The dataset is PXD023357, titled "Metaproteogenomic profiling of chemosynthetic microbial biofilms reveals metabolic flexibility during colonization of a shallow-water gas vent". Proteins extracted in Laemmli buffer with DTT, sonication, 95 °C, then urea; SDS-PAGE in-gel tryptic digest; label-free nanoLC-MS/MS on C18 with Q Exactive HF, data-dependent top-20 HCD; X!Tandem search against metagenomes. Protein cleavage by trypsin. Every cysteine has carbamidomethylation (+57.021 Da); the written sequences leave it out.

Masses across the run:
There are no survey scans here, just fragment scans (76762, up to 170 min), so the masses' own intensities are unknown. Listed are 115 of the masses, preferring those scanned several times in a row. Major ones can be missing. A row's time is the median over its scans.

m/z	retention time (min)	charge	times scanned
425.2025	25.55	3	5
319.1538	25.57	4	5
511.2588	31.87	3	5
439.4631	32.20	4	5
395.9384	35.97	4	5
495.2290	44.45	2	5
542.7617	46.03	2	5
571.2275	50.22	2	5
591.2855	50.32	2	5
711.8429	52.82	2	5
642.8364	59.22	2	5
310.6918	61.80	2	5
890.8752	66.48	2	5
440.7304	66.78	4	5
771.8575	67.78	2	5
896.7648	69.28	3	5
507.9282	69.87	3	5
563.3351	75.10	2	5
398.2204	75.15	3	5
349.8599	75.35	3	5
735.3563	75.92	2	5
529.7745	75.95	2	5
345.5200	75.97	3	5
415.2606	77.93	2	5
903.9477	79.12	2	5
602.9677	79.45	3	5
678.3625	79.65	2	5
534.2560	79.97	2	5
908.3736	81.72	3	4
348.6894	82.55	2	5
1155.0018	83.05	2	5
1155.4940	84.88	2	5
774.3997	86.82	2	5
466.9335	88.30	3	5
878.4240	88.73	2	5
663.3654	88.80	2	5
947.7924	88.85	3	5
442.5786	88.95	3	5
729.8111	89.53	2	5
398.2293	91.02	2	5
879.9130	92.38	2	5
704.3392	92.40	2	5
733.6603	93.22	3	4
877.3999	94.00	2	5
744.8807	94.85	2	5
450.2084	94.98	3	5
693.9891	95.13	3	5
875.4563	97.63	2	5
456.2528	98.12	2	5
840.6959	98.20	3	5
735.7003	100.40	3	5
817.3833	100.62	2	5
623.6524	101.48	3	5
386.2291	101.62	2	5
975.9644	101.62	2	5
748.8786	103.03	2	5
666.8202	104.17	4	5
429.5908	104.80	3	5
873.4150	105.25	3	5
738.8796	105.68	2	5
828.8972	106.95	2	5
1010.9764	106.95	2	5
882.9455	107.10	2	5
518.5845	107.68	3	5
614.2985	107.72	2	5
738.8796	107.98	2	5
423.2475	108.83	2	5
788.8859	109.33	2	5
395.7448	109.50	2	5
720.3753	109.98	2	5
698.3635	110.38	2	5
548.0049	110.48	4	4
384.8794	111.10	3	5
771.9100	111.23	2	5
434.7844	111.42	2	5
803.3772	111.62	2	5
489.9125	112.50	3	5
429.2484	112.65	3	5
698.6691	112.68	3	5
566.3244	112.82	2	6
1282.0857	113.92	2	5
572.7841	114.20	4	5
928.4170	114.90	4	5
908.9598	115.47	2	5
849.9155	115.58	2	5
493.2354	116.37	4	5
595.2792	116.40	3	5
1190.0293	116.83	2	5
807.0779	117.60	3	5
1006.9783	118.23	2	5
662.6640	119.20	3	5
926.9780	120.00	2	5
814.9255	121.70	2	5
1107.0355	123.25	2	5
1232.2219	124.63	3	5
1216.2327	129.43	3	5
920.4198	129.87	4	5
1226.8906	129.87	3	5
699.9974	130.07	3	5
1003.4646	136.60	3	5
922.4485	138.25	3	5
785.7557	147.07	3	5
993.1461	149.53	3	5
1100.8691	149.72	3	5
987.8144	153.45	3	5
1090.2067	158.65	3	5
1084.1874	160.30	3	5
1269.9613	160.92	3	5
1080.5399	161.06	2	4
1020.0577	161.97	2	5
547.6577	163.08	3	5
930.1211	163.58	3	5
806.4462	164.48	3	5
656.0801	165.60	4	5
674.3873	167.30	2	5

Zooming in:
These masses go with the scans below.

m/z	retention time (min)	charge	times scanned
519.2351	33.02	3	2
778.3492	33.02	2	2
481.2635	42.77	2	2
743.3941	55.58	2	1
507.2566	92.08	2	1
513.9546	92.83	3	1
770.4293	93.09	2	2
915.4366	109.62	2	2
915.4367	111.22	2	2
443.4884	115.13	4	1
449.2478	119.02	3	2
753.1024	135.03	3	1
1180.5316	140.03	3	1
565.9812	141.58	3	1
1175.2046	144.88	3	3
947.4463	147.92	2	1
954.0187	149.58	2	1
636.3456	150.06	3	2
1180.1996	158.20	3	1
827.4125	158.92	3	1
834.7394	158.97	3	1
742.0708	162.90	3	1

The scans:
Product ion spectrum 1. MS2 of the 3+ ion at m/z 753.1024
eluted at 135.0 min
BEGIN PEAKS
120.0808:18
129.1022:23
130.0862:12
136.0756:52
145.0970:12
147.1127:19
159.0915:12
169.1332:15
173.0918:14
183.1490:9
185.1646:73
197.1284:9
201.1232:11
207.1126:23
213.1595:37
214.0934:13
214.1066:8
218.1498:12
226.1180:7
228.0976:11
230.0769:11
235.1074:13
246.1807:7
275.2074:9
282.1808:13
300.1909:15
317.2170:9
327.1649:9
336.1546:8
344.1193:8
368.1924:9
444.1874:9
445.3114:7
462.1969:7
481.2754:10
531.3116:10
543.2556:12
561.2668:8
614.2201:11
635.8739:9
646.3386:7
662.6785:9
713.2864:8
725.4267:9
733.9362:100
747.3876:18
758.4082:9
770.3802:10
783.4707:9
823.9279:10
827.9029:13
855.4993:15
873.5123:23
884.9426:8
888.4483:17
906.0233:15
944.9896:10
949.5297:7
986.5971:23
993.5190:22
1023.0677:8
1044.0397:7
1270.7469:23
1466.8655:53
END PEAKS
Peptide candidates:
1. VLSFTGSVPVGNIITQQAGIKK [firm, 99%]
Assignments: 733.9362 = y14 2+, 185.1646 = a2, 1466.8655 = y14, 213.1595 = b2, 986.5971 = y9, 207.1126 = int SF-CO, 873.5123 = y8, 129.1022 = y1-H2O, 1270.7469 = y12, 147.1127 = y1, 120.0808 = immonium F, 906.0233 = y18 2+, 855.4993 = y17 2+, 300.1909 = b3, 169.1332 = int VP-CO, 235.1074 = int SF, 282.1808 = b3-H2O, 130.0862 = y1-NH3, 201.1232 = int LS, 481.2754 = int PVGNI, 783.4707 = y15 2+, 635.8739 = y12 2+, 197.1284 = int VP, 275.2074 = y2, 725.4267 = y14-NH3 2+, 368.1924 = int PVGN, 336.1546 = int SFT, 1023.0677 = y20 2+, 445.3114 = y4

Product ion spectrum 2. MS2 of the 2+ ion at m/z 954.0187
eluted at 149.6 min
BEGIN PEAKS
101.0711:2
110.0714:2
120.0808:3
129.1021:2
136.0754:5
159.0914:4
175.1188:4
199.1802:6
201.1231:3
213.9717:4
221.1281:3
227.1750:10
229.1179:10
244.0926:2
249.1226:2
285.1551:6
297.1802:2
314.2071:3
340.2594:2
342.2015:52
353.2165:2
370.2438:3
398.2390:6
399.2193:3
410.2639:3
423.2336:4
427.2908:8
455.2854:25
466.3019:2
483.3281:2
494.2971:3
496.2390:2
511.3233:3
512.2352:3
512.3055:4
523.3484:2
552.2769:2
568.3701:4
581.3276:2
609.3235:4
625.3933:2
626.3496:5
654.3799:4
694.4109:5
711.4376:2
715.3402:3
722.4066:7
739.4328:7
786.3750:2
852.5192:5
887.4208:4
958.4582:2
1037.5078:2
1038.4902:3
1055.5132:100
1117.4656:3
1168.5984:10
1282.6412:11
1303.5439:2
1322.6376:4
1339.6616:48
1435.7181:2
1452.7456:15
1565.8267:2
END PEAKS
Peptide candidates:
1. IDILIGNIPATAYETFR [firm, 99%]
Assignments: 1055.5132 = y9, 342.2015 = b3, 1339.6616 = y12, 455.2854 = b4, 1452.7456 = y13, 1282.6412 = y11, 229.1179 = b2, 1168.5984 = y10, 227.1750 = int IL, 427.2908 = a4, 739.4328 = b7, 722.4066 = b7-NH3, 285.1551 = int IGN, 398.2390 = int LIGN, 199.1802 = int IL-CO, 136.0754 = immonium Y, 852.5192 = b8, 568.3701 = b5, 1322.6376 = y12-NH3, 423.2336 = y3, 887.4208 = y7, 175.1188 = y1, 1038.4902 = y9-NH3, 221.1281 = int TF-CO, 120.0808 = immonium F, 314.2071 = a3, 201.1231 = a2, 715.3402 = y5, 786.3750 = y6, 958.4582 = y8, 340.2594 = int ILI, 1565.8267 = y14, 1037.5078 = y9-H2O, 552.2769 = y4, 711.4376 = a7, 625.3933 = b6, 249.1226 = int TF, 1435.7181 = y13-NH3

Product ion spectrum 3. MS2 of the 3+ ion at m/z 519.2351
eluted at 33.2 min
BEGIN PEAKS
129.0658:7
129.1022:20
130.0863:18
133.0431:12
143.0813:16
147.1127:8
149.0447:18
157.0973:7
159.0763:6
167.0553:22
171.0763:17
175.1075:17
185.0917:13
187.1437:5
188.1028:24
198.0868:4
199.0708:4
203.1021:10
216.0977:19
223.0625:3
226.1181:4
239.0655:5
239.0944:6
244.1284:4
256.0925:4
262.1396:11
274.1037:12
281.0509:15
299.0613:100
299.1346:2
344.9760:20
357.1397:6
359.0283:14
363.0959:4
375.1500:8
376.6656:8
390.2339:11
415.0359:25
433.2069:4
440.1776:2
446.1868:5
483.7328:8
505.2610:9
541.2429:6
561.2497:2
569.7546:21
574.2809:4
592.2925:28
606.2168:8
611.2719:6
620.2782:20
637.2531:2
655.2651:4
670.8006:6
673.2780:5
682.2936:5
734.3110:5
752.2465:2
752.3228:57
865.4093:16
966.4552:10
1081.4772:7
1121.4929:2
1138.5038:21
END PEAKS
Peptide candidates:
1. NTTTGDTLCSDKDK [firm, 99%]
Assignments: 752.3228 = y6, 592.2925 = y5, 188.1028 = a2, 569.7546 = y10 2+, 1138.5038 = y10, 620.2782 = y11 2+, 129.1022 = y1-H2O, 216.0977 = b2, 130.0863 = y1-NH3, 175.1075 = int TT-CO, 865.4093 = y7, 185.0917 = int TT-H2O, 274.1037 = int TGD, 133.0431 = immonium C(cam), 390.2339 = y3, 262.1396 = y2, 203.1021 = int TT, 966.4552 = y8, 505.2610 = y4, 376.6656 = y6 2+, 147.1127 = y1, 375.1500 = int TTGD, 483.7328 = y8 2+, 1081.4772 = y9, 159.0763 = int TG, 611.2719 = y11-H2O 2+, 541.2429 = y9 2+, 670.8006 = y12 2+, 734.3110 = y6-H2O, 446.1868 = int SDKD, 673.2780 = b7-H2O, 433.2069 = y7 2+, 244.1284 = y2-H2O, 363.0959 = int CSD, 199.0708 = b2-NH3, 198.0868 = b2-H2O, 574.2809 = y5-H2O, 256.0925 = int TGD-H2O, 299.1346 = b3-H2O

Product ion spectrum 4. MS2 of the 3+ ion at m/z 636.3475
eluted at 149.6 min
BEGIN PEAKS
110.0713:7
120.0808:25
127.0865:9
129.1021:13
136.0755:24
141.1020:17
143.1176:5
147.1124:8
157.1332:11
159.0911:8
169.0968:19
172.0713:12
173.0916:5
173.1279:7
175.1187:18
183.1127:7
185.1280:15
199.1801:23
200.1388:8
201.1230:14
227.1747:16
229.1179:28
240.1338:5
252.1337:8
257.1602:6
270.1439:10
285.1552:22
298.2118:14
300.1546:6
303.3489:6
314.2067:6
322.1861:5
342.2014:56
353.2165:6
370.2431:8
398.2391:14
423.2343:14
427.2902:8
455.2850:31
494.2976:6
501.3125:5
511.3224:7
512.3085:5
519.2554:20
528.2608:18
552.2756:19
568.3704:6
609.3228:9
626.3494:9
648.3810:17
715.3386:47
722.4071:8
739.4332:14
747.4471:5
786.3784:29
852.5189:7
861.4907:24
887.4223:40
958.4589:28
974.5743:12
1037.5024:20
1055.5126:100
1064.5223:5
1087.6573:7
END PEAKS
Same neutral mass as scan 2, in a different charge state and at about the same time. The peaks in common include scan 2's y1, y3, y4, y5, y6, y7, y8 and y9.
Peptide candidates:
1. IDILIGNIPATAYETFR [firm, 99%]
Assignments: 1055.5126 = y9, 342.2014 = b3, 715.3386 = y5, 887.4223 = y7, 455.2850 = b4, 786.3784 = y6, 958.4589 = y8, 229.1179 = b2, 120.0808 = immonium F, 136.0755 = immonium Y, 199.1801 = int IL-CO, 285.1552 = int IGN, 519.2554 = y9-H2O 2+, 1037.5024 = y9-H2O, 169.0968 = int PA, 552.2756 = y4, 175.1187 = y1, 528.2608 = y9 2+, 141.1020 = int PA-CO, 227.1747 = int IL, 739.4332 = b7, 201.1230 = a2, 398.2391 = int LIGN, 423.2343 = y3, 172.0713 = int GN, 270.1439 = int PAT, 722.4071 = b7-NH3, 427.2902 = a4, 252.1337 = int PAT-H2O, 852.5189 = b8, 568.3704 = b5, 314.2067 = a3, 173.0916 = int AT, 322.1861 = y2

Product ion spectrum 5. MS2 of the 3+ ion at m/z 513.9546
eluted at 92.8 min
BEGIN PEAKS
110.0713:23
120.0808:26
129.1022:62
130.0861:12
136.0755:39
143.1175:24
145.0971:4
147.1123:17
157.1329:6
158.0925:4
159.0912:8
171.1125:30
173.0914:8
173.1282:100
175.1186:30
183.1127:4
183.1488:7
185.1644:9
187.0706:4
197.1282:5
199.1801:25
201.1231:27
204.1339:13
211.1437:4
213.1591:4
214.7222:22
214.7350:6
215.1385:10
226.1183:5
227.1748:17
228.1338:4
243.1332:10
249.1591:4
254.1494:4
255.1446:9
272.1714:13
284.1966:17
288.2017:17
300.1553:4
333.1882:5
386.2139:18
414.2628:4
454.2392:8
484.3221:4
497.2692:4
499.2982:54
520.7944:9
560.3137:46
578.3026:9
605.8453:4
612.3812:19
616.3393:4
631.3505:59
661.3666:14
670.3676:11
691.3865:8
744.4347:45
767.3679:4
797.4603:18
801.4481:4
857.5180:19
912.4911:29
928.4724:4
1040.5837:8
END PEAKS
Peptide candidates:
1. SLEGIKDNAILNPR [firm, 99%]
Assignments: 173.1282 = a2, 499.2982 = y4, 175.1186 = y1, 912.4911 = y8, 201.1231 = b2, 612.3812 = y5, 386.2139 = y3, 797.4603 = y7, 661.3666 = y12-H2O 2+, 272.1714 = y2, 670.3676 = y12 2+, 255.1446 = y2-NH3, 520.7944 = y9 2+, 1040.5837 = y9, 605.8453 = y11 2+, 928.4724 = b9, 158.0925 = y1-NH3, 300.1553 = int LEG, 183.1127 = b2-H2O

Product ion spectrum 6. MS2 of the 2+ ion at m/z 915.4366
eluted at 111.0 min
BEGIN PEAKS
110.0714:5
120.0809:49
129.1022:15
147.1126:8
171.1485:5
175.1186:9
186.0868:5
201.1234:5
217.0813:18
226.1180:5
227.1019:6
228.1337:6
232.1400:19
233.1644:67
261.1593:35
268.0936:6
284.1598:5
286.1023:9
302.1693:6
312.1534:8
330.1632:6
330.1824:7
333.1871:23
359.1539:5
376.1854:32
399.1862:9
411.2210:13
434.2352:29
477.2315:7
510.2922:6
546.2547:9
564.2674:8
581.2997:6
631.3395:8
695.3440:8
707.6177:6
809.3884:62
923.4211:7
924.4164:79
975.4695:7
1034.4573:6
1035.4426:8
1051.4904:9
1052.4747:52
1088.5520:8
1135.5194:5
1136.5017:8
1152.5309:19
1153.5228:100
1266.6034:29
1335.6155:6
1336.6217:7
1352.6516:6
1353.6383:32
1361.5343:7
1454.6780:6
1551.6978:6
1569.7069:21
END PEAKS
Peptide candidates:
1. FLDTSLTQDNNFTTGR [firm, 99%]
Assignments: 1153.5228 = y10, 924.4164 = y8, 233.1644 = a2, 809.3884 = y7, 1052.4747 = y9, 120.0809 = immonium F, 261.1593 = b2, 376.1854 = b3, 1353.6383 = y12, 1266.6034 = y11, 434.2352 = y4, 333.1871 = y3, 1569.7069 = y14, 232.1400 = y2, 217.0813 = int DT, 175.1186 = y1, 546.2547 = b5-H2O, 695.3440 = y6, 1035.4426 = y9-NH3, 1136.5017 = y10-NH3, 564.2674 = b5, 312.1534 = int LDT-H2O, 1336.6217 = y12-NH3, 477.2315 = b4, 1335.6155 = y12-H2O, 581.2997 = y5, 1551.6978 = y14-H2O, 1454.6780 = y13, 330.1632 = int LDT, 1034.4573 = y9-H2O, 302.1693 = int TSL, 201.1234 = int SL, 1135.5194 = b10, 284.1598 = int TSL-H2O

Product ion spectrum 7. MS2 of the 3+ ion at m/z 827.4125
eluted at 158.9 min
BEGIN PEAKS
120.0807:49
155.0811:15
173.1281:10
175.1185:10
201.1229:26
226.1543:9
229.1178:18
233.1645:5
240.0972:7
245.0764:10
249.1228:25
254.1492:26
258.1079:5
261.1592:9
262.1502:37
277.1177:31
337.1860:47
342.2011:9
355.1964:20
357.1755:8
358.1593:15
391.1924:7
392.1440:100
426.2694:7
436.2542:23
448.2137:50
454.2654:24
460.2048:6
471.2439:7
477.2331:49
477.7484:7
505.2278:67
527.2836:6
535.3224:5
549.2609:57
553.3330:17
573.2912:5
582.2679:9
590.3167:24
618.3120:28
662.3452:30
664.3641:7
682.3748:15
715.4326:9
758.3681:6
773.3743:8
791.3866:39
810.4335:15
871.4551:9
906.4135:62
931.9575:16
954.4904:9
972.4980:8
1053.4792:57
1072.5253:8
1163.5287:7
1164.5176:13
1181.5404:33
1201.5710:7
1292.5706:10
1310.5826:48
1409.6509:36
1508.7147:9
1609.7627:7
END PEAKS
Peptide candidates:
1. FEDIIPGVTVVEQFDELTGESR [firm, 99%]
Assignments: 392.1440 = b3, 505.2278 = b4, 906.4135 = y8, 549.2609 = y5, 1053.4792 = y9, 448.2137 = y4, 477.2331 = a4, 120.0807 = immonium F, 1310.5826 = y11, 791.3866 = y7, 262.1502 = y2, 1409.6509 = y12, 1181.5404 = y10, 277.1177 = b2, 662.3452 = y6, 618.3120 = b5, 254.1492 = int PGV, 201.1229 = int VT, 249.1228 = a2, 454.2654 = int PGVTV, 590.3167 = a5, 355.1964 = int PGVT, 229.1178 = int DI, 553.3330 = int PGVTVV, 931.9575 = y17 2+, 155.0811 = int PG, 358.1593 = int EDI, 1164.5176 = y10-NH3, 173.1281 = int VT-CO, 175.1185 = y1, 1292.5706 = y11-H2O, 245.0764 = int ED, 582.2679 = y10-H2O 2+, 871.4551 = b8, 342.2011 = int DII, 1508.7147 = y13, 954.4904 = b9-H2O, 972.4980 = b9, 773.3743 = y7-H2O, 357.1755 = int VEQ, 240.0972 = int EQ-H2O, 1163.5287 = y10-H2O, 1609.7627 = y14, 471.2439 = int EDII, 391.1924 = y3, 258.1079 = int EQ

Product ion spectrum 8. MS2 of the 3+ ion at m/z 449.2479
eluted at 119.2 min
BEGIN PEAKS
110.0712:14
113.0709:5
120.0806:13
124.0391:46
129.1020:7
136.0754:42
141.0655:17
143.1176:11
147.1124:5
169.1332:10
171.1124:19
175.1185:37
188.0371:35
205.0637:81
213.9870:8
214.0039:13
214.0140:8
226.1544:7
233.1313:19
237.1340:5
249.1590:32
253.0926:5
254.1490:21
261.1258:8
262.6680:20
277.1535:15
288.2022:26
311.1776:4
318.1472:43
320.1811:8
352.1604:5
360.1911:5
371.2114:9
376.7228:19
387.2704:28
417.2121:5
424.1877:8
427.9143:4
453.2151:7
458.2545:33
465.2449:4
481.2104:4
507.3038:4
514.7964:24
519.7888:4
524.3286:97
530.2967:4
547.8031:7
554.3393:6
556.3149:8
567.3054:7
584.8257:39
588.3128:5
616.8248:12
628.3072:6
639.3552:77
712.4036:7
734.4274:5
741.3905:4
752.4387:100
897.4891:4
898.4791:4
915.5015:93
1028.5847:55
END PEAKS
Peptide candidates:
1. IGM[+15.9949]LYLDHVLR [firm, 99%]
Assignments: 752.4387 = y6, 524.3286 = y4, 915.5015 = y7, 205.0637 = int GM[+15.9949], 639.3552 = y5, 1028.5847 = y8, 318.1472 = b3, 136.0754 = immonium Y, 584.8257 = y10-CH4SO 2+, 175.1185 = y1, 458.2545 = y7 2+, 249.1590 = int LY-CO, 387.2704 = y3, 288.2022 = y2, 514.7964 = y8 2+, 254.1490 = b3-CH4SO, 262.6680 = y4 2+, 171.1124 = b2, 233.1313 = int M[+15.9949]L-CO, 376.7228 = y6 2+, 277.1535 = int LY, 110.0712 = immonium H, 616.8248 = y10 2+, 143.1176 = a2, 320.1811 = y5 2+, 261.1258 = int M[+15.9949]L, 424.1877 = int M[+15.9949]LY, 556.3149 = y9-CH4SO 2+, 734.4274 = y6-H2O, 588.3128 = y9 2+, 253.0926 = int DH, 352.1604 = int DHV, 237.1340 = int HV, 481.2104 = int GM[+15.9949]LY, 427.9143 = parent-CH4SO 3+, 898.4791 = y7-NH3, 507.3038 = y4-NH3, 530.2967 = b5-CH4SO, 897.4891 = y7-H2O, 465.2449 = int LDHV, 311.1776 = y5-H2O 2+

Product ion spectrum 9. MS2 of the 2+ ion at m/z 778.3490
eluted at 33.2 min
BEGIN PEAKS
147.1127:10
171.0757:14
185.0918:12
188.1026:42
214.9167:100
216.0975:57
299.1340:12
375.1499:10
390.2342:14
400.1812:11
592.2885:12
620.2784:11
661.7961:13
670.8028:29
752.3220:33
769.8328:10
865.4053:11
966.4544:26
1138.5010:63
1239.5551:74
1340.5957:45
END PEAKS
The same neutral mass as scan 3, at another charge and at about the same time. The peaks in common include scan 3's y3, y5, y6, y7, y8, y10, y11 2+ and y12 2+.
Peptide candidates:
1. NTTTGDTLCSDKDK [firm, 99%]
Assignments: 1239.5551 = y11, 1138.5010 = y10, 216.0975 = b2, 1340.5957 = y12, 188.1026 = a2, 752.3220 = y6, 670.8028 = y12 2+, 966.4544 = y8, 390.2342 = y3, 661.7961 = y12-H2O 2+, 299.1340 = b3-H2O, 592.2885 = y5, 865.4053 = y7, 620.2784 = y11 2+, 400.1812 = b4-H2O, 375.1499 = int TTGD, 769.8328 = parent-NH3 2+, 147.1127 = y1

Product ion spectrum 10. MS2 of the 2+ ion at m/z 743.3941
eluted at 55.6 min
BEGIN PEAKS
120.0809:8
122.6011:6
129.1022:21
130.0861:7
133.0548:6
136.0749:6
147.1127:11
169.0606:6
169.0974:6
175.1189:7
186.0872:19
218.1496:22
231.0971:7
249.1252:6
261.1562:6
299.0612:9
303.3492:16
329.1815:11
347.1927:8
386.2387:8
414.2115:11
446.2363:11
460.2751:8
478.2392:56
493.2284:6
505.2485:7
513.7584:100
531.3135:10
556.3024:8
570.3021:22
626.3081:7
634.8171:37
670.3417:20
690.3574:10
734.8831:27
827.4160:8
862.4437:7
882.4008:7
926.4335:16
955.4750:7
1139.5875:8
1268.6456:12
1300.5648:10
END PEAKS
Peptide candidates:
1. RFSEGLHQAIEAK [tentative, 55%]
2. RFSEGLHQALEAK [tentative, 45%]
Assignments under the best match: 513.7584 = b9 2+, 478.2392 = b8 2+, 634.8171 = b11 2+, 734.8831 = parent-NH3 2+, 570.3021 = b10 2+, 218.1496 = y2, 129.1022 = y1-H2O, 670.3417 = b12 2+, 1268.6456 = b11, 147.1127 = y1, 414.2115 = b7 2+, 329.1815 = y3-H2O, 531.3135 = y5, 690.3574 = b6, 1139.5875 = b10, 827.4160 = b7, 120.0809 = immonium F, 460.2751 = y4, 347.1927 = y3, 955.4750 = b8, 130.0861 = y1-NH3, 626.3081 = b11-NH3 2+, 505.2485 = b9-NH3 2+

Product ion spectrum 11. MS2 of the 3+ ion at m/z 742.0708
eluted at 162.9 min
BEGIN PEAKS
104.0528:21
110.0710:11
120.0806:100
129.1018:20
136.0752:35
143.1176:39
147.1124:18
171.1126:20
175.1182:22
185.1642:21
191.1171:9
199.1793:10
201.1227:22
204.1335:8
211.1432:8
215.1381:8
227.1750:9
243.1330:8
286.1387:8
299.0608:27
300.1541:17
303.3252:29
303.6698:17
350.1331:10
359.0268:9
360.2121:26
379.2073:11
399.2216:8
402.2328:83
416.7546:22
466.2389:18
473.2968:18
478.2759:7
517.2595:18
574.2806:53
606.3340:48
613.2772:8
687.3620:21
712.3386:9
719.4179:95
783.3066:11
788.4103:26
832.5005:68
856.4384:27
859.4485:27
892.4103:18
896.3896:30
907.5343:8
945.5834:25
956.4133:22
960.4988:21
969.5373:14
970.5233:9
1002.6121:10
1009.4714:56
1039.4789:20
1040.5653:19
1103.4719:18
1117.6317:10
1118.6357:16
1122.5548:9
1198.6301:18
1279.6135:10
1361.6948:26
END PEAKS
Peptide candidates:
1. HGAIVQLLIGDFTATIGDPTGK [firm, 99%]
Assignments: 120.0806 = immonium F, 719.4179 = b7, 402.2328 = y4, 832.5005 = b8, 574.2806 = y6, 606.3340 = b6, 143.1176 = int IG-CO, 859.4485 = y9, 360.2121 = b7 2+, 788.4103 = y8, 945.5834 = b9, 416.7546 = b8 2+, 687.3620 = y7, 960.4988 = y10, 171.1126 = int IG, 129.1018 = y1-H2O, 517.2595 = y5, 147.1124 = y1, 473.2968 = b9 2+, 303.6698 = b6 2+, 110.0710 = immonium H, 379.2073 = b4, 1279.6135 = y13, 1117.6317 = b11, 199.1793 = int LL-CO, 1002.6121 = b10, 227.1750 = int LL, 204.1335 = y2, 215.1381 = int TI, 286.1387 = int IGD, 399.2216 = int LIGD, 478.2759 = b5

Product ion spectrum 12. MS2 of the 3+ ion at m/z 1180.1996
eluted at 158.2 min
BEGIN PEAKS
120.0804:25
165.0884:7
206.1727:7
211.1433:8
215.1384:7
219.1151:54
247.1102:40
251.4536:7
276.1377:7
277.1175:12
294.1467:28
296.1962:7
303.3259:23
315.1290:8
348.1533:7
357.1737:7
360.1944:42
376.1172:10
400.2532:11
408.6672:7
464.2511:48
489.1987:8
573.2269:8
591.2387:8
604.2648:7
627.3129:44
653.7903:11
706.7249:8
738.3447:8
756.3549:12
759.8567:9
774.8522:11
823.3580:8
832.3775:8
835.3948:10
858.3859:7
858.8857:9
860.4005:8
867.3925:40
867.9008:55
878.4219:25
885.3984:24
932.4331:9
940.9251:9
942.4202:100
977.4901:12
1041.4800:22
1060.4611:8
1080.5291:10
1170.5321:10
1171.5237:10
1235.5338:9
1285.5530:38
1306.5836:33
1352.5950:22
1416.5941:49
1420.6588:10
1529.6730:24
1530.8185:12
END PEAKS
Peptide candidates:
1. MVIEEGTSKEEAIEN[+0.9840]AFEVMDEVAEEYGLM[+15.9949]K with an M+1 precursor [tentative, 60%]
Assignments: 464.2511 = y4, 627.3129 = y5, 867.3925 = y7-H2O, 294.1467 = y2, 120.0804 = immonium F, 1529.6730 = y13, 885.3984 = y7, 277.1175 = y2-NH3, 756.3549 = y6, 400.2532 = y4-CH4SO, 376.1172 = int MDE, 858.8857 = b16-NH3 2+ isotope, 738.3447 = y6-H2O, 858.3859 = b16-NH3 2+, 348.1533 = int AFE, 276.1377 = y2-H2O

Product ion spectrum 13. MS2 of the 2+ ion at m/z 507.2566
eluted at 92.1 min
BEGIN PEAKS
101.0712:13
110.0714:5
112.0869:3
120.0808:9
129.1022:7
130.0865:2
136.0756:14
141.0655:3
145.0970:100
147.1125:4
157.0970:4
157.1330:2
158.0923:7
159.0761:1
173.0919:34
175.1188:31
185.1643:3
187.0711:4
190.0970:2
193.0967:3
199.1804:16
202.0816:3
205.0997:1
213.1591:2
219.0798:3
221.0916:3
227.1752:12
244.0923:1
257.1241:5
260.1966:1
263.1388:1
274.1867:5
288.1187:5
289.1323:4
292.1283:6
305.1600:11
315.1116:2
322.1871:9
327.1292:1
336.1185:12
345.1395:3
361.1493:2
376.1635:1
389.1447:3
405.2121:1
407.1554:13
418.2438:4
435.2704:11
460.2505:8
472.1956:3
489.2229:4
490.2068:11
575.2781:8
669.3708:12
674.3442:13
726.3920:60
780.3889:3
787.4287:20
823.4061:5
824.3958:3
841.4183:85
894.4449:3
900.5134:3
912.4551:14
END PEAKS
Peptide candidates:
1. TADGYAIFR [firm, 99%]
Assignments: 145.0970 = a2, 841.4183 = y7, 726.3920 = y6, 173.0919 = b2, 175.1188 = y1, 136.0756 = immonium Y, 912.4551 = y8, 407.1554 = int ADGY, 669.3708 = y5, 336.1185 = int DGY, 435.2704 = y3, 305.1600 = y2-NH3, 322.1871 = y2, 120.0808 = immonium F, 158.0923 = y1-NH3, 292.1283 = int GYA, 288.1187 = b3, 823.4061 = y7-H2O, 418.2438 = y3-NH3, 187.0711 = int AD, 824.3958 = y7-NH3, 894.4449 = y8-H2O, 193.0967 = int GY-CO, 112.0869 = immonium R-NH3, 345.1395 = b4, 221.0916 = int GY, 327.1292 = b4-H2O, 244.0923 = int ADG, 159.0761 = int AD-CO, 405.2121 = int GYAI

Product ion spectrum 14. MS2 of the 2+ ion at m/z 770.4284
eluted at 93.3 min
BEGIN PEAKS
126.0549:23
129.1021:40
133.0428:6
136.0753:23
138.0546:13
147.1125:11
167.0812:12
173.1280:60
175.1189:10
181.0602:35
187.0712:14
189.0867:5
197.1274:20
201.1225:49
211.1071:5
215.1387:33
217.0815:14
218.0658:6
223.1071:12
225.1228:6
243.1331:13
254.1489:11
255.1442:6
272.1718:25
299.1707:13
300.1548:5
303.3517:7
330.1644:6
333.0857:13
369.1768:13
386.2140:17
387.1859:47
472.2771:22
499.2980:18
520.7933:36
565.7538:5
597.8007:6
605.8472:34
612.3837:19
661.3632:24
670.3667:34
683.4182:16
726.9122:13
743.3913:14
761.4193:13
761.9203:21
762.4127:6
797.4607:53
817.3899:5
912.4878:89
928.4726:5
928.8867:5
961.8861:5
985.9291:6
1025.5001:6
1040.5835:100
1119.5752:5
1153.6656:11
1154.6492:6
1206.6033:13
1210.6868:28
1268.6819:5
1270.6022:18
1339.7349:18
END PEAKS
The same neutral mass as scan 5, at another charge and at about the same time. The peaks in common include that scan's y4, y5, y7, y8, y9, y9 2+, y11 2+ and y12 2+.
Peptide candidates:
1. SLEGIKDNAILNPR [firm, 99%]
Assignments: 1040.5835 = y9, 912.4878 = y8, 173.1280 = a2, 797.4607 = y7, 201.1225 = b2, 387.1859 = b4, 520.7933 = y9 2+, 605.8472 = y11 2+, 670.3667 = y12 2+, 215.1387 = int LE-CO, 1210.6868 = y11, 272.1718 = y2, 661.3632 = y12-H2O 2+, 761.9203 = parent-NH3 2+, 612.3837 = y5, 1339.7349 = y12, 499.2980 = y4, 386.2140 = y3, 683.4182 = y6, 743.3913 = b7, 187.0712 = int EG, 299.1707 = int NAI, 761.4193 = parent-H2O 2+, 369.1768 = b4-H2O, 726.9122 = y13 2+, 243.1331 = int LE, 1153.6656 = y10, 175.1189 = y1, 225.1228 = int LE-H2O, 255.1442 = y2-NH3, 1154.6492 = b11, 330.1644 = b3, 300.1548 = int LEG, 1268.6819 = b12, 928.4726 = b9

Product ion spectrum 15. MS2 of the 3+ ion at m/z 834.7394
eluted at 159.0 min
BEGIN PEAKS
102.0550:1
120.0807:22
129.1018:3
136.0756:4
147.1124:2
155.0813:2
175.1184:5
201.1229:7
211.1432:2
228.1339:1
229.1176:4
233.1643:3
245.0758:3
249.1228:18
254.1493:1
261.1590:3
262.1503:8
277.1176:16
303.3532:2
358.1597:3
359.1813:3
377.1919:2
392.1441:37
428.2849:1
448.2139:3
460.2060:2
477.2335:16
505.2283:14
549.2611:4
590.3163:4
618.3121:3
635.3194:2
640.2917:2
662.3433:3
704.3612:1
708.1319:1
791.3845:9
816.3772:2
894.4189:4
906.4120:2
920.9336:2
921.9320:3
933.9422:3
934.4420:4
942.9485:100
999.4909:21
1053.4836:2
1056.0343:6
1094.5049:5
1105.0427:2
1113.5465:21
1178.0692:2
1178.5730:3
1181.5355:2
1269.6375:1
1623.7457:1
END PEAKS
Compared with scan 7, the neutral mass is about 21.98 Da heavier. Recurring here: scan 7's y2, y4, y5, y6, y7, y8, y9 and y10. Shifted by that mass, divided by the ion's charge: that scan's y17 2+ to 942.9485.
Peptide candidates:
1. FEDIIPGVTVVEQFDELTGESR, carrying a sodium ion in place of a proton (+21.982 Da) at an undetermined site [good, 90%]
Assignments: 942.9485 = y17 2+, 392.1441 = b3, 120.0807 = immonium F, 999.4909 = y18 2+, 1113.5465 = y20 2+, 249.1228 = a2, 477.2335 = a4, 277.1176 = b2, 505.2283 = b4, 791.3845 = y7, 262.1503 = y2, 201.1229 = int VT, 1056.0343 = y19 2+, 175.1184 = y1, 934.4420 = y17-NH3 2+, 549.2611 = y5, 590.3163 = a5, 229.1176 = int DI, 894.4189 = y16 2+, 1178.5730 = y21 2+ isotope, 358.1597 = int EDI, 933.9422 = y17-H2O 2+, 662.3433 = y6, 618.3121 = b5, 448.2139 = y4, 245.0758 = int ED, 1053.4836 = y9, 816.3772 = y14 2+, 906.4120 = y8, 1178.0692 = y21 2+, 211.1432 = int IP, 155.0813 = int PG, 1181.5355 = y10, 102.0550 = immonium E, 704.3612 = y19 3+, 254.1493 = int PGV

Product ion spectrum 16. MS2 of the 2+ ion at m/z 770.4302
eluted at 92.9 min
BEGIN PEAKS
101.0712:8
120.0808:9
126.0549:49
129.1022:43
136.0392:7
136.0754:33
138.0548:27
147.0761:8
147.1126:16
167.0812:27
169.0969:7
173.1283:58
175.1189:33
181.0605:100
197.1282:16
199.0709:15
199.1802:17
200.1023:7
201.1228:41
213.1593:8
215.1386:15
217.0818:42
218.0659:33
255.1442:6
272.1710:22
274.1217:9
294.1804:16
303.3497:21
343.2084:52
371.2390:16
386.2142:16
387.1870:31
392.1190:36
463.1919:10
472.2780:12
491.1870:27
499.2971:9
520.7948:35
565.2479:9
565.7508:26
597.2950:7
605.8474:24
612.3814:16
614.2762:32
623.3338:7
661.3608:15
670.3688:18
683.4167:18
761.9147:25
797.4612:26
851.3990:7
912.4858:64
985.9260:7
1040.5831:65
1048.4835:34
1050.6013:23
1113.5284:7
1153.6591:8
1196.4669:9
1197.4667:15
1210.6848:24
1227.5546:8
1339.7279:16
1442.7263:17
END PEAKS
Same precursor as scan 14 and at about the same time. The peaks in common include that scan's y8, y9, y9 2+, y10, y11, y11 2+, y12 and y12 2+.
Peptide candidates:
1. SLEGIKDNAILNPR [firm, 99%]
Assignments: 1040.5831 = y9, 912.4858 = y8, 173.1283 = a2, 201.1228 = b2, 520.7948 = y9 2+, 175.1189 = y1, 387.1870 = b4, 797.4612 = y7, 761.9147 = parent-NH3 2+, 605.8474 = y11 2+, 1210.6848 = y11, 272.1710 = y2, 683.4167 = y6, 670.3688 = y12 2+, 1339.7279 = y12, 612.3814 = y5, 386.2142 = y3, 661.3608 = y12-H2O 2+, 499.2971 = y4, 1153.6591 = y10, 255.1442 = y2-NH3

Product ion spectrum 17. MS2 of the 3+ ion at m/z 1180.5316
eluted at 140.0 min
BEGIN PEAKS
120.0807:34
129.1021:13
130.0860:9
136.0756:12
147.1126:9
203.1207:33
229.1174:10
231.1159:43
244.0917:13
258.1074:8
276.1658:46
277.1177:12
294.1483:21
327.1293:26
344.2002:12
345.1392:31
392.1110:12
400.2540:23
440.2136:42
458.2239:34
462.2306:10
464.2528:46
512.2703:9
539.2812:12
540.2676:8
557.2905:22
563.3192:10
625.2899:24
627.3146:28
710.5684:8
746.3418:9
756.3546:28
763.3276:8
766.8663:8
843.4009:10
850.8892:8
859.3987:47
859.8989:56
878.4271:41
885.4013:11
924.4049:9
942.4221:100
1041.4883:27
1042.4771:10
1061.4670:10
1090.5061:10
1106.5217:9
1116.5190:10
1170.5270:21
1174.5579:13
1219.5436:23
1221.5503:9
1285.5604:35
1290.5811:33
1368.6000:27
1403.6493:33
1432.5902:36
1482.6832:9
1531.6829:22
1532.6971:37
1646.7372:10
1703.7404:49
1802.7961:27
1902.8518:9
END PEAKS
Peptide candidates:
1. MVIEEGTSKEEAIEN[+0.9840]AFEVMDEVAEEYGLM[+15.9949]K with an M+2 precursor [fair, 75%]
2. MVIEEGTSKEEAIENAFEVMDEVAEEYGLM[+15.9949]K with an M+3 precursor [speculative, 15%]
Assignments under the best match: 464.2528 = y4, 231.1159 = b2, 458.2239 = int KEEA, 120.0807 = immonium F, 203.1207 = a2, 627.3146 = y5, 756.3546 = y6, 400.2540 = y4-CH4SO, 294.1483 = y2, 129.1021 = y1-H2O, 136.0756 = immonium Y, 277.1177 = y2-NH3, 344.2002 = b3, 885.4013 = y7, 563.3192 = y5-CH4SO, 130.0860 = y1-NH3, 147.1126 = y1

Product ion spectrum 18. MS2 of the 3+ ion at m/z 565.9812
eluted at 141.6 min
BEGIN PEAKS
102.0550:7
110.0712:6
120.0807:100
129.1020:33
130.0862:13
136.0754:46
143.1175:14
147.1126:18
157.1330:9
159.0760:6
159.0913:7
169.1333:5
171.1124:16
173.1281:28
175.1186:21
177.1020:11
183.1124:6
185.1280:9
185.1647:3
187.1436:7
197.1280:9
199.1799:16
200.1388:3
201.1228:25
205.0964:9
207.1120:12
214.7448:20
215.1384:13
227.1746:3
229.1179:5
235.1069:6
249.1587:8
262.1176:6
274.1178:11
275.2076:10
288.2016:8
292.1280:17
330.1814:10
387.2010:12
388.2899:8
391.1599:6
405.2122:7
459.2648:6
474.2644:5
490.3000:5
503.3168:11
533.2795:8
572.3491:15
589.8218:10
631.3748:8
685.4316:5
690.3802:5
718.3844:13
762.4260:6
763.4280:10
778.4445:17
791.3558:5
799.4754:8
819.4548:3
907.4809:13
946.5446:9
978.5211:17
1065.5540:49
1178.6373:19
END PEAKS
Peptide candidates:
1. LGFSLLSAEFQDIKK [firm, 99%]
Assignments: 120.0807 = immonium F, 1065.5540 = b10, 129.1020 = y1-H2O, 173.1281 = int SL-CO, 201.1228 = int SL, 1178.6373 = y10, 147.1126 = y1, 978.5211 = y8, 778.4445 = y6, 292.1280 = int GFS, 171.1124 = b2, 199.1799 = int LL-CO, 143.1175 = a2, 130.0862 = y1-NH3, 907.4809 = y7, 207.1120 = int FS-CO, 387.2010 = b4-H2O, 503.3168 = y4, 274.1178 = int GFS-H2O, 177.1020 = int GF-CO, 589.8218 = y10 2+, 275.2076 = y2, 205.0964 = int GF, 631.3748 = b6, 388.2899 = y3, 533.2795 = y9 2+, 102.0550 = immonium E, 405.2122 = b4, 391.1599 = int FQD, 159.0760 = int SA, 235.1069 = int FS, 183.1124 = int SL-H2O, 229.1179 = int DI, 227.1746 = int LL

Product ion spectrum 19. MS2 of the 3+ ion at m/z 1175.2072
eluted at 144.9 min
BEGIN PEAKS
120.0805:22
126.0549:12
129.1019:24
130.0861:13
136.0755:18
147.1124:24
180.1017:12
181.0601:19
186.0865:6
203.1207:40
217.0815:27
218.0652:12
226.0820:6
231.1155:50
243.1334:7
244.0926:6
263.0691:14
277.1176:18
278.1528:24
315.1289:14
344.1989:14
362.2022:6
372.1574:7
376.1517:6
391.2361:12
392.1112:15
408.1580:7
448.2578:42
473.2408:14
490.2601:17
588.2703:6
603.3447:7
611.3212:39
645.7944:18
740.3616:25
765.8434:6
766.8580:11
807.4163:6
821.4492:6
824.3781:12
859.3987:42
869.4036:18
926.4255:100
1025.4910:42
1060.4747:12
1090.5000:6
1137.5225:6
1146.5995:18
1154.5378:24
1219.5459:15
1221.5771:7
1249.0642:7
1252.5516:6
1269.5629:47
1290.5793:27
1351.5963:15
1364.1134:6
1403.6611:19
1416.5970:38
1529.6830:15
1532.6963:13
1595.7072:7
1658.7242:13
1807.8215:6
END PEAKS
Peptide candidates:
1. MVIEEGTSKEEAIENAFEVMDEVAEEYGLMK with an M+3 precursor [tentative, 55%]
2. MVIEEGTSKEEAIEN[+0.9840]AFEVMDEVAEEYGLMK with an M+2 precursor [speculative, 30%]
Assignments under the best match: 231.1155 = b2, 448.2578 = y4, 203.1207 = a2, 611.3212 = y5, 740.3616 = y6, 278.1528 = y2, 147.1124 = y1, 129.1019 = y1-H2O, 120.0805 = immonium F, 136.0755 = immonium Y, 869.4036 = y7, 315.1289 = int ENA, 344.1989 = b3, 473.2408 = b4, 130.0861 = y1-NH3, 391.2361 = y3

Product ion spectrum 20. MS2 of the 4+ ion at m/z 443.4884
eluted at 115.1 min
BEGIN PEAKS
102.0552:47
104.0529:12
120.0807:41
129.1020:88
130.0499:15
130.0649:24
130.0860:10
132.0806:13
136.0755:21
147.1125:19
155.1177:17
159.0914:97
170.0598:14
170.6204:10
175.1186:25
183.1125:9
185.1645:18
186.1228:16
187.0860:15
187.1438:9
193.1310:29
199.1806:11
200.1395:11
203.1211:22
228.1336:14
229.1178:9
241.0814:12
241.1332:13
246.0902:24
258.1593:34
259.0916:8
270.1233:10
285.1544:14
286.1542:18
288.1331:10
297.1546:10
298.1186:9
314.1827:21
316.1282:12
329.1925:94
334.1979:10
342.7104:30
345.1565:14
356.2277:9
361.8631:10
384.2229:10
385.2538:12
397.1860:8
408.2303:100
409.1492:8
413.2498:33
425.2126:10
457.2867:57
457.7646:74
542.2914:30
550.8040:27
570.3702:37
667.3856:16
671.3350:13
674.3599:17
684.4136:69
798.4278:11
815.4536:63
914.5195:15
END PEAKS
Peptide candidates:
1. GKGAVEEWVMNIKPGR [firm, 98%]
Assignments: 408.2303 = y7 2+, 159.0914 = immonium W, 329.1925 = y3, 457.7646 = y8 2+, 684.4136 = y6, 815.4536 = y7, 457.2867 = y4, 102.0552 = immonium E, 570.3702 = y5, 258.1593 = int WV-CO, 413.2498 = b5, 342.7104 = y6 2+, 542.2914 = b6, 550.8040 = y9 2+, 175.1186 = y1, 246.0902 = int MN, 314.1827 = b4, 286.1542 = int WV, 667.3856 = y6-NH3, 186.1228 = b2, 914.5195 = y8, 345.1565 = int VMN, 228.1336 = int NI, 671.3350 = b7, 385.2538 = a5, 241.0814 = int EE-H2O, 316.1282 = int EW, 104.0529 = immonium M, 200.1395 = int NI-CO, 798.4278 = y7-NH3, 334.1979 = y6-NH3 2+, 297.1546 = b4-NH3, 288.1331 = int EW-CO, 298.1186 = int EW-H2O, 229.1178 = int VE, 356.2277 = int NIK, 259.0916 = int EE

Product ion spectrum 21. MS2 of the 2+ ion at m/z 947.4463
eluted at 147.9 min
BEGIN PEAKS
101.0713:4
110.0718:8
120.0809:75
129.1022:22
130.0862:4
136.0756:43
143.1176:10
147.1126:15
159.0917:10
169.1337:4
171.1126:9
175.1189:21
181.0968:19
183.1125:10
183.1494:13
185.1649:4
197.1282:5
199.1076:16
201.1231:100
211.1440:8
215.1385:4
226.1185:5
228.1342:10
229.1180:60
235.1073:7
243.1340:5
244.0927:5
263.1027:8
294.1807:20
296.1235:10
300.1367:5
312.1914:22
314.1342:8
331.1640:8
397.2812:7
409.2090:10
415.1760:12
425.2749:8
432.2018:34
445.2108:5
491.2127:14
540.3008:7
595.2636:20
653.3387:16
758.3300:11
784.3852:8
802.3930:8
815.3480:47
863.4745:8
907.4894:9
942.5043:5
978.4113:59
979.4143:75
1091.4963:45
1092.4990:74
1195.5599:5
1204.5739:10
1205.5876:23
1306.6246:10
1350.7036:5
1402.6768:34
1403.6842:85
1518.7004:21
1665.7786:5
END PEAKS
Peptide candidates:
1. DLFDPTIIYGYYPCR with an M+1 precursor [firm, 99%]
Assignments: 201.1231 = a2, 1403.6842 = y11 isotope, 120.0809 = immonium F, 979.4143 = y7 isotope, 1092.4990 = y8 isotope, 229.1180 = b2, 978.4113 = y7, 815.3480 = y6, 1091.4963 = y8, 136.0756 = immonium Y, 1402.6768 = y11, 432.2018 = y3, 1205.5876 = y9 isotope, 312.1914 = int PTI, 175.1189 = y1, 595.2636 = y4, 294.1807 = int PTI-H2O, 181.0968 = int PT-H2O, 199.1076 = int PT, 491.2127 = b4, 415.1760 = y3-NH3, 758.3300 = y5, 296.1235 = int DPT-H2O, 1204.5739 = y9, 171.1126 = int PT-CO, 784.3852 = b7-H2O, 314.1342 = int DPT, 263.1027 = int FD, 802.3930 = b7, 425.2749 = int PTII, 235.1073 = int FD-CO, 197.1282 = int TI-H2O, 215.1385 = int TI

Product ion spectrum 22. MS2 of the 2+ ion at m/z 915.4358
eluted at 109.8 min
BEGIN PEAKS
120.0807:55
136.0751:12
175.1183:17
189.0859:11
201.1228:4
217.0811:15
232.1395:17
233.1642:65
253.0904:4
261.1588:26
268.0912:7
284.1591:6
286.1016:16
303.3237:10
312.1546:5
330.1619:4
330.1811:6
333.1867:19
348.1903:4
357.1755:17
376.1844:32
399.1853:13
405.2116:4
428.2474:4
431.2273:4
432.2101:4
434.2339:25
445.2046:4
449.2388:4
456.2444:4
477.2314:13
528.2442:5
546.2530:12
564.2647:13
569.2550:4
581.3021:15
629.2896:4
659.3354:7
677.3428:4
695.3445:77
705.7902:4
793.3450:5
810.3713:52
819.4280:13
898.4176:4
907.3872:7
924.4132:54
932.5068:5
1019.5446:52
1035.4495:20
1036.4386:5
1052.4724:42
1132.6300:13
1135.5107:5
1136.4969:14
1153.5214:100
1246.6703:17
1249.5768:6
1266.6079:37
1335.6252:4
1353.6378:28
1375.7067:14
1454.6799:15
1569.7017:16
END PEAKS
Peptide candidates:
1. FLDTSLTQDNNFTTGR [tentative, 50%]
2. FLDTSLTQNDNFTTGR [tentative, 50%]
Assignments under the best match: 1153.5214 = y10, 695.3445 = y6, 233.1642 = a2, 120.0807 = immonium F, 924.4132 = y8, 1052.4724 = y9, 1266.6079 = y11, 376.1844 = b3, 1353.6378 = y12, 261.1588 = b2, 434.2339 = y4, 1035.4495 = y9-NH3, 333.1867 = y3, 232.1395 = y2, 175.1183 = y1, 1569.7017 = y14, 1454.6799 = y13, 581.3021 = y5, 217.0811 = int DT, 1136.4969 = y10-NH3, 477.2314 = b4, 564.2647 = b5, 546.2530 = b5-H2O, 189.0859 = int TS, 907.3872 = y8-NH3, 659.3354 = b6-H2O, 312.1546 = int LDT-H2O, 330.1619 = int LDT, 348.1903 = a3, 201.1228 = int SL, 677.3428 = b6, 449.2388 = a4, 1335.6252 = y12-H2O

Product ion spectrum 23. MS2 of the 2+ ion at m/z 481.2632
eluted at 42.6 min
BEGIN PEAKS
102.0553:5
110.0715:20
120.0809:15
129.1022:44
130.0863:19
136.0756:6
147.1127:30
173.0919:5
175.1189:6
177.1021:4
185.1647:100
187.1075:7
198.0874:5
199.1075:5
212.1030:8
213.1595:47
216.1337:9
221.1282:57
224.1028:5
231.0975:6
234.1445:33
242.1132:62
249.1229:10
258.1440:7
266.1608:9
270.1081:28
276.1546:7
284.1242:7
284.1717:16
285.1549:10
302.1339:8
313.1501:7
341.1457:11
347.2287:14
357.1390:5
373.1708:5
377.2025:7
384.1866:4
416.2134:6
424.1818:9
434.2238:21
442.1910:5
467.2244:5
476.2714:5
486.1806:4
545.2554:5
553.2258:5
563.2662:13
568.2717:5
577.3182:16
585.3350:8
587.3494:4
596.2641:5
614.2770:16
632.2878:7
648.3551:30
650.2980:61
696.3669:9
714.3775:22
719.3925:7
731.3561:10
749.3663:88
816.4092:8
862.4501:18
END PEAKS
Peptide candidates: no confident match

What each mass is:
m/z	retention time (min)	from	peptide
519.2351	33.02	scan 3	NTTTGDTLCSDKDK
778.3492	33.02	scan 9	NTTTGDTLCSDKDK
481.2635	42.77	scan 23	unknown
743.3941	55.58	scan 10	RFSEGLHQAIEAK (I or L uncertain)
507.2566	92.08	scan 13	TADGYAIFR
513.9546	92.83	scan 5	SLEGIKDNAILNPR
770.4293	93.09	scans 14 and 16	SLEGIKDNAILNPR
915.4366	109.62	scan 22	FLDTSLTQDNNFTTGR (only a guess)
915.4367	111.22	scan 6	FLDTSLTQDNNFTTGR
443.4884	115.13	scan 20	GKGAVEEWVMNIKPGR
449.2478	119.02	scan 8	IGM[+15.9949]LYLDHVLR
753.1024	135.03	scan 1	VLSFTGSVPVGNIITQQAGIKK
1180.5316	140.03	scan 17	MVIEEGTSKEEAIEN[+0.9840]AFEVMDEVAEEYGLM[+15.9949]K with an M+2 precursor (uncertain)
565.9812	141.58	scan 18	LGFSLLSAEFQDIKK
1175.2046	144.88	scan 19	MVIEEGTSKEEAIENAFEVMDEVAEEYGLMK with an M+3 precursor (uncertain)
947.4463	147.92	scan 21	DLFDPTIIYGYYPCR with an M+1 precursor
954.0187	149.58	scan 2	IDILIGNIPATAYETFR
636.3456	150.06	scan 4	IDILIGNIPATAYETFR
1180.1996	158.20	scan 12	MVIEEGTSKEEAIEN[+0.9840]AFEVMDEVAEEYGLM[+15.9949]K with an M+1 precursor (uncertain)
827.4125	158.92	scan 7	FEDIIPGVTVVEQFDELTGESR
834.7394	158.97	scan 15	FEDIIPGVTVVEQFDELTGESR with a sodium ion in place of a proton (+21.982 Da) (unlocalised)
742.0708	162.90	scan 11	HGAIVQLLIGDFTATIGDPTGK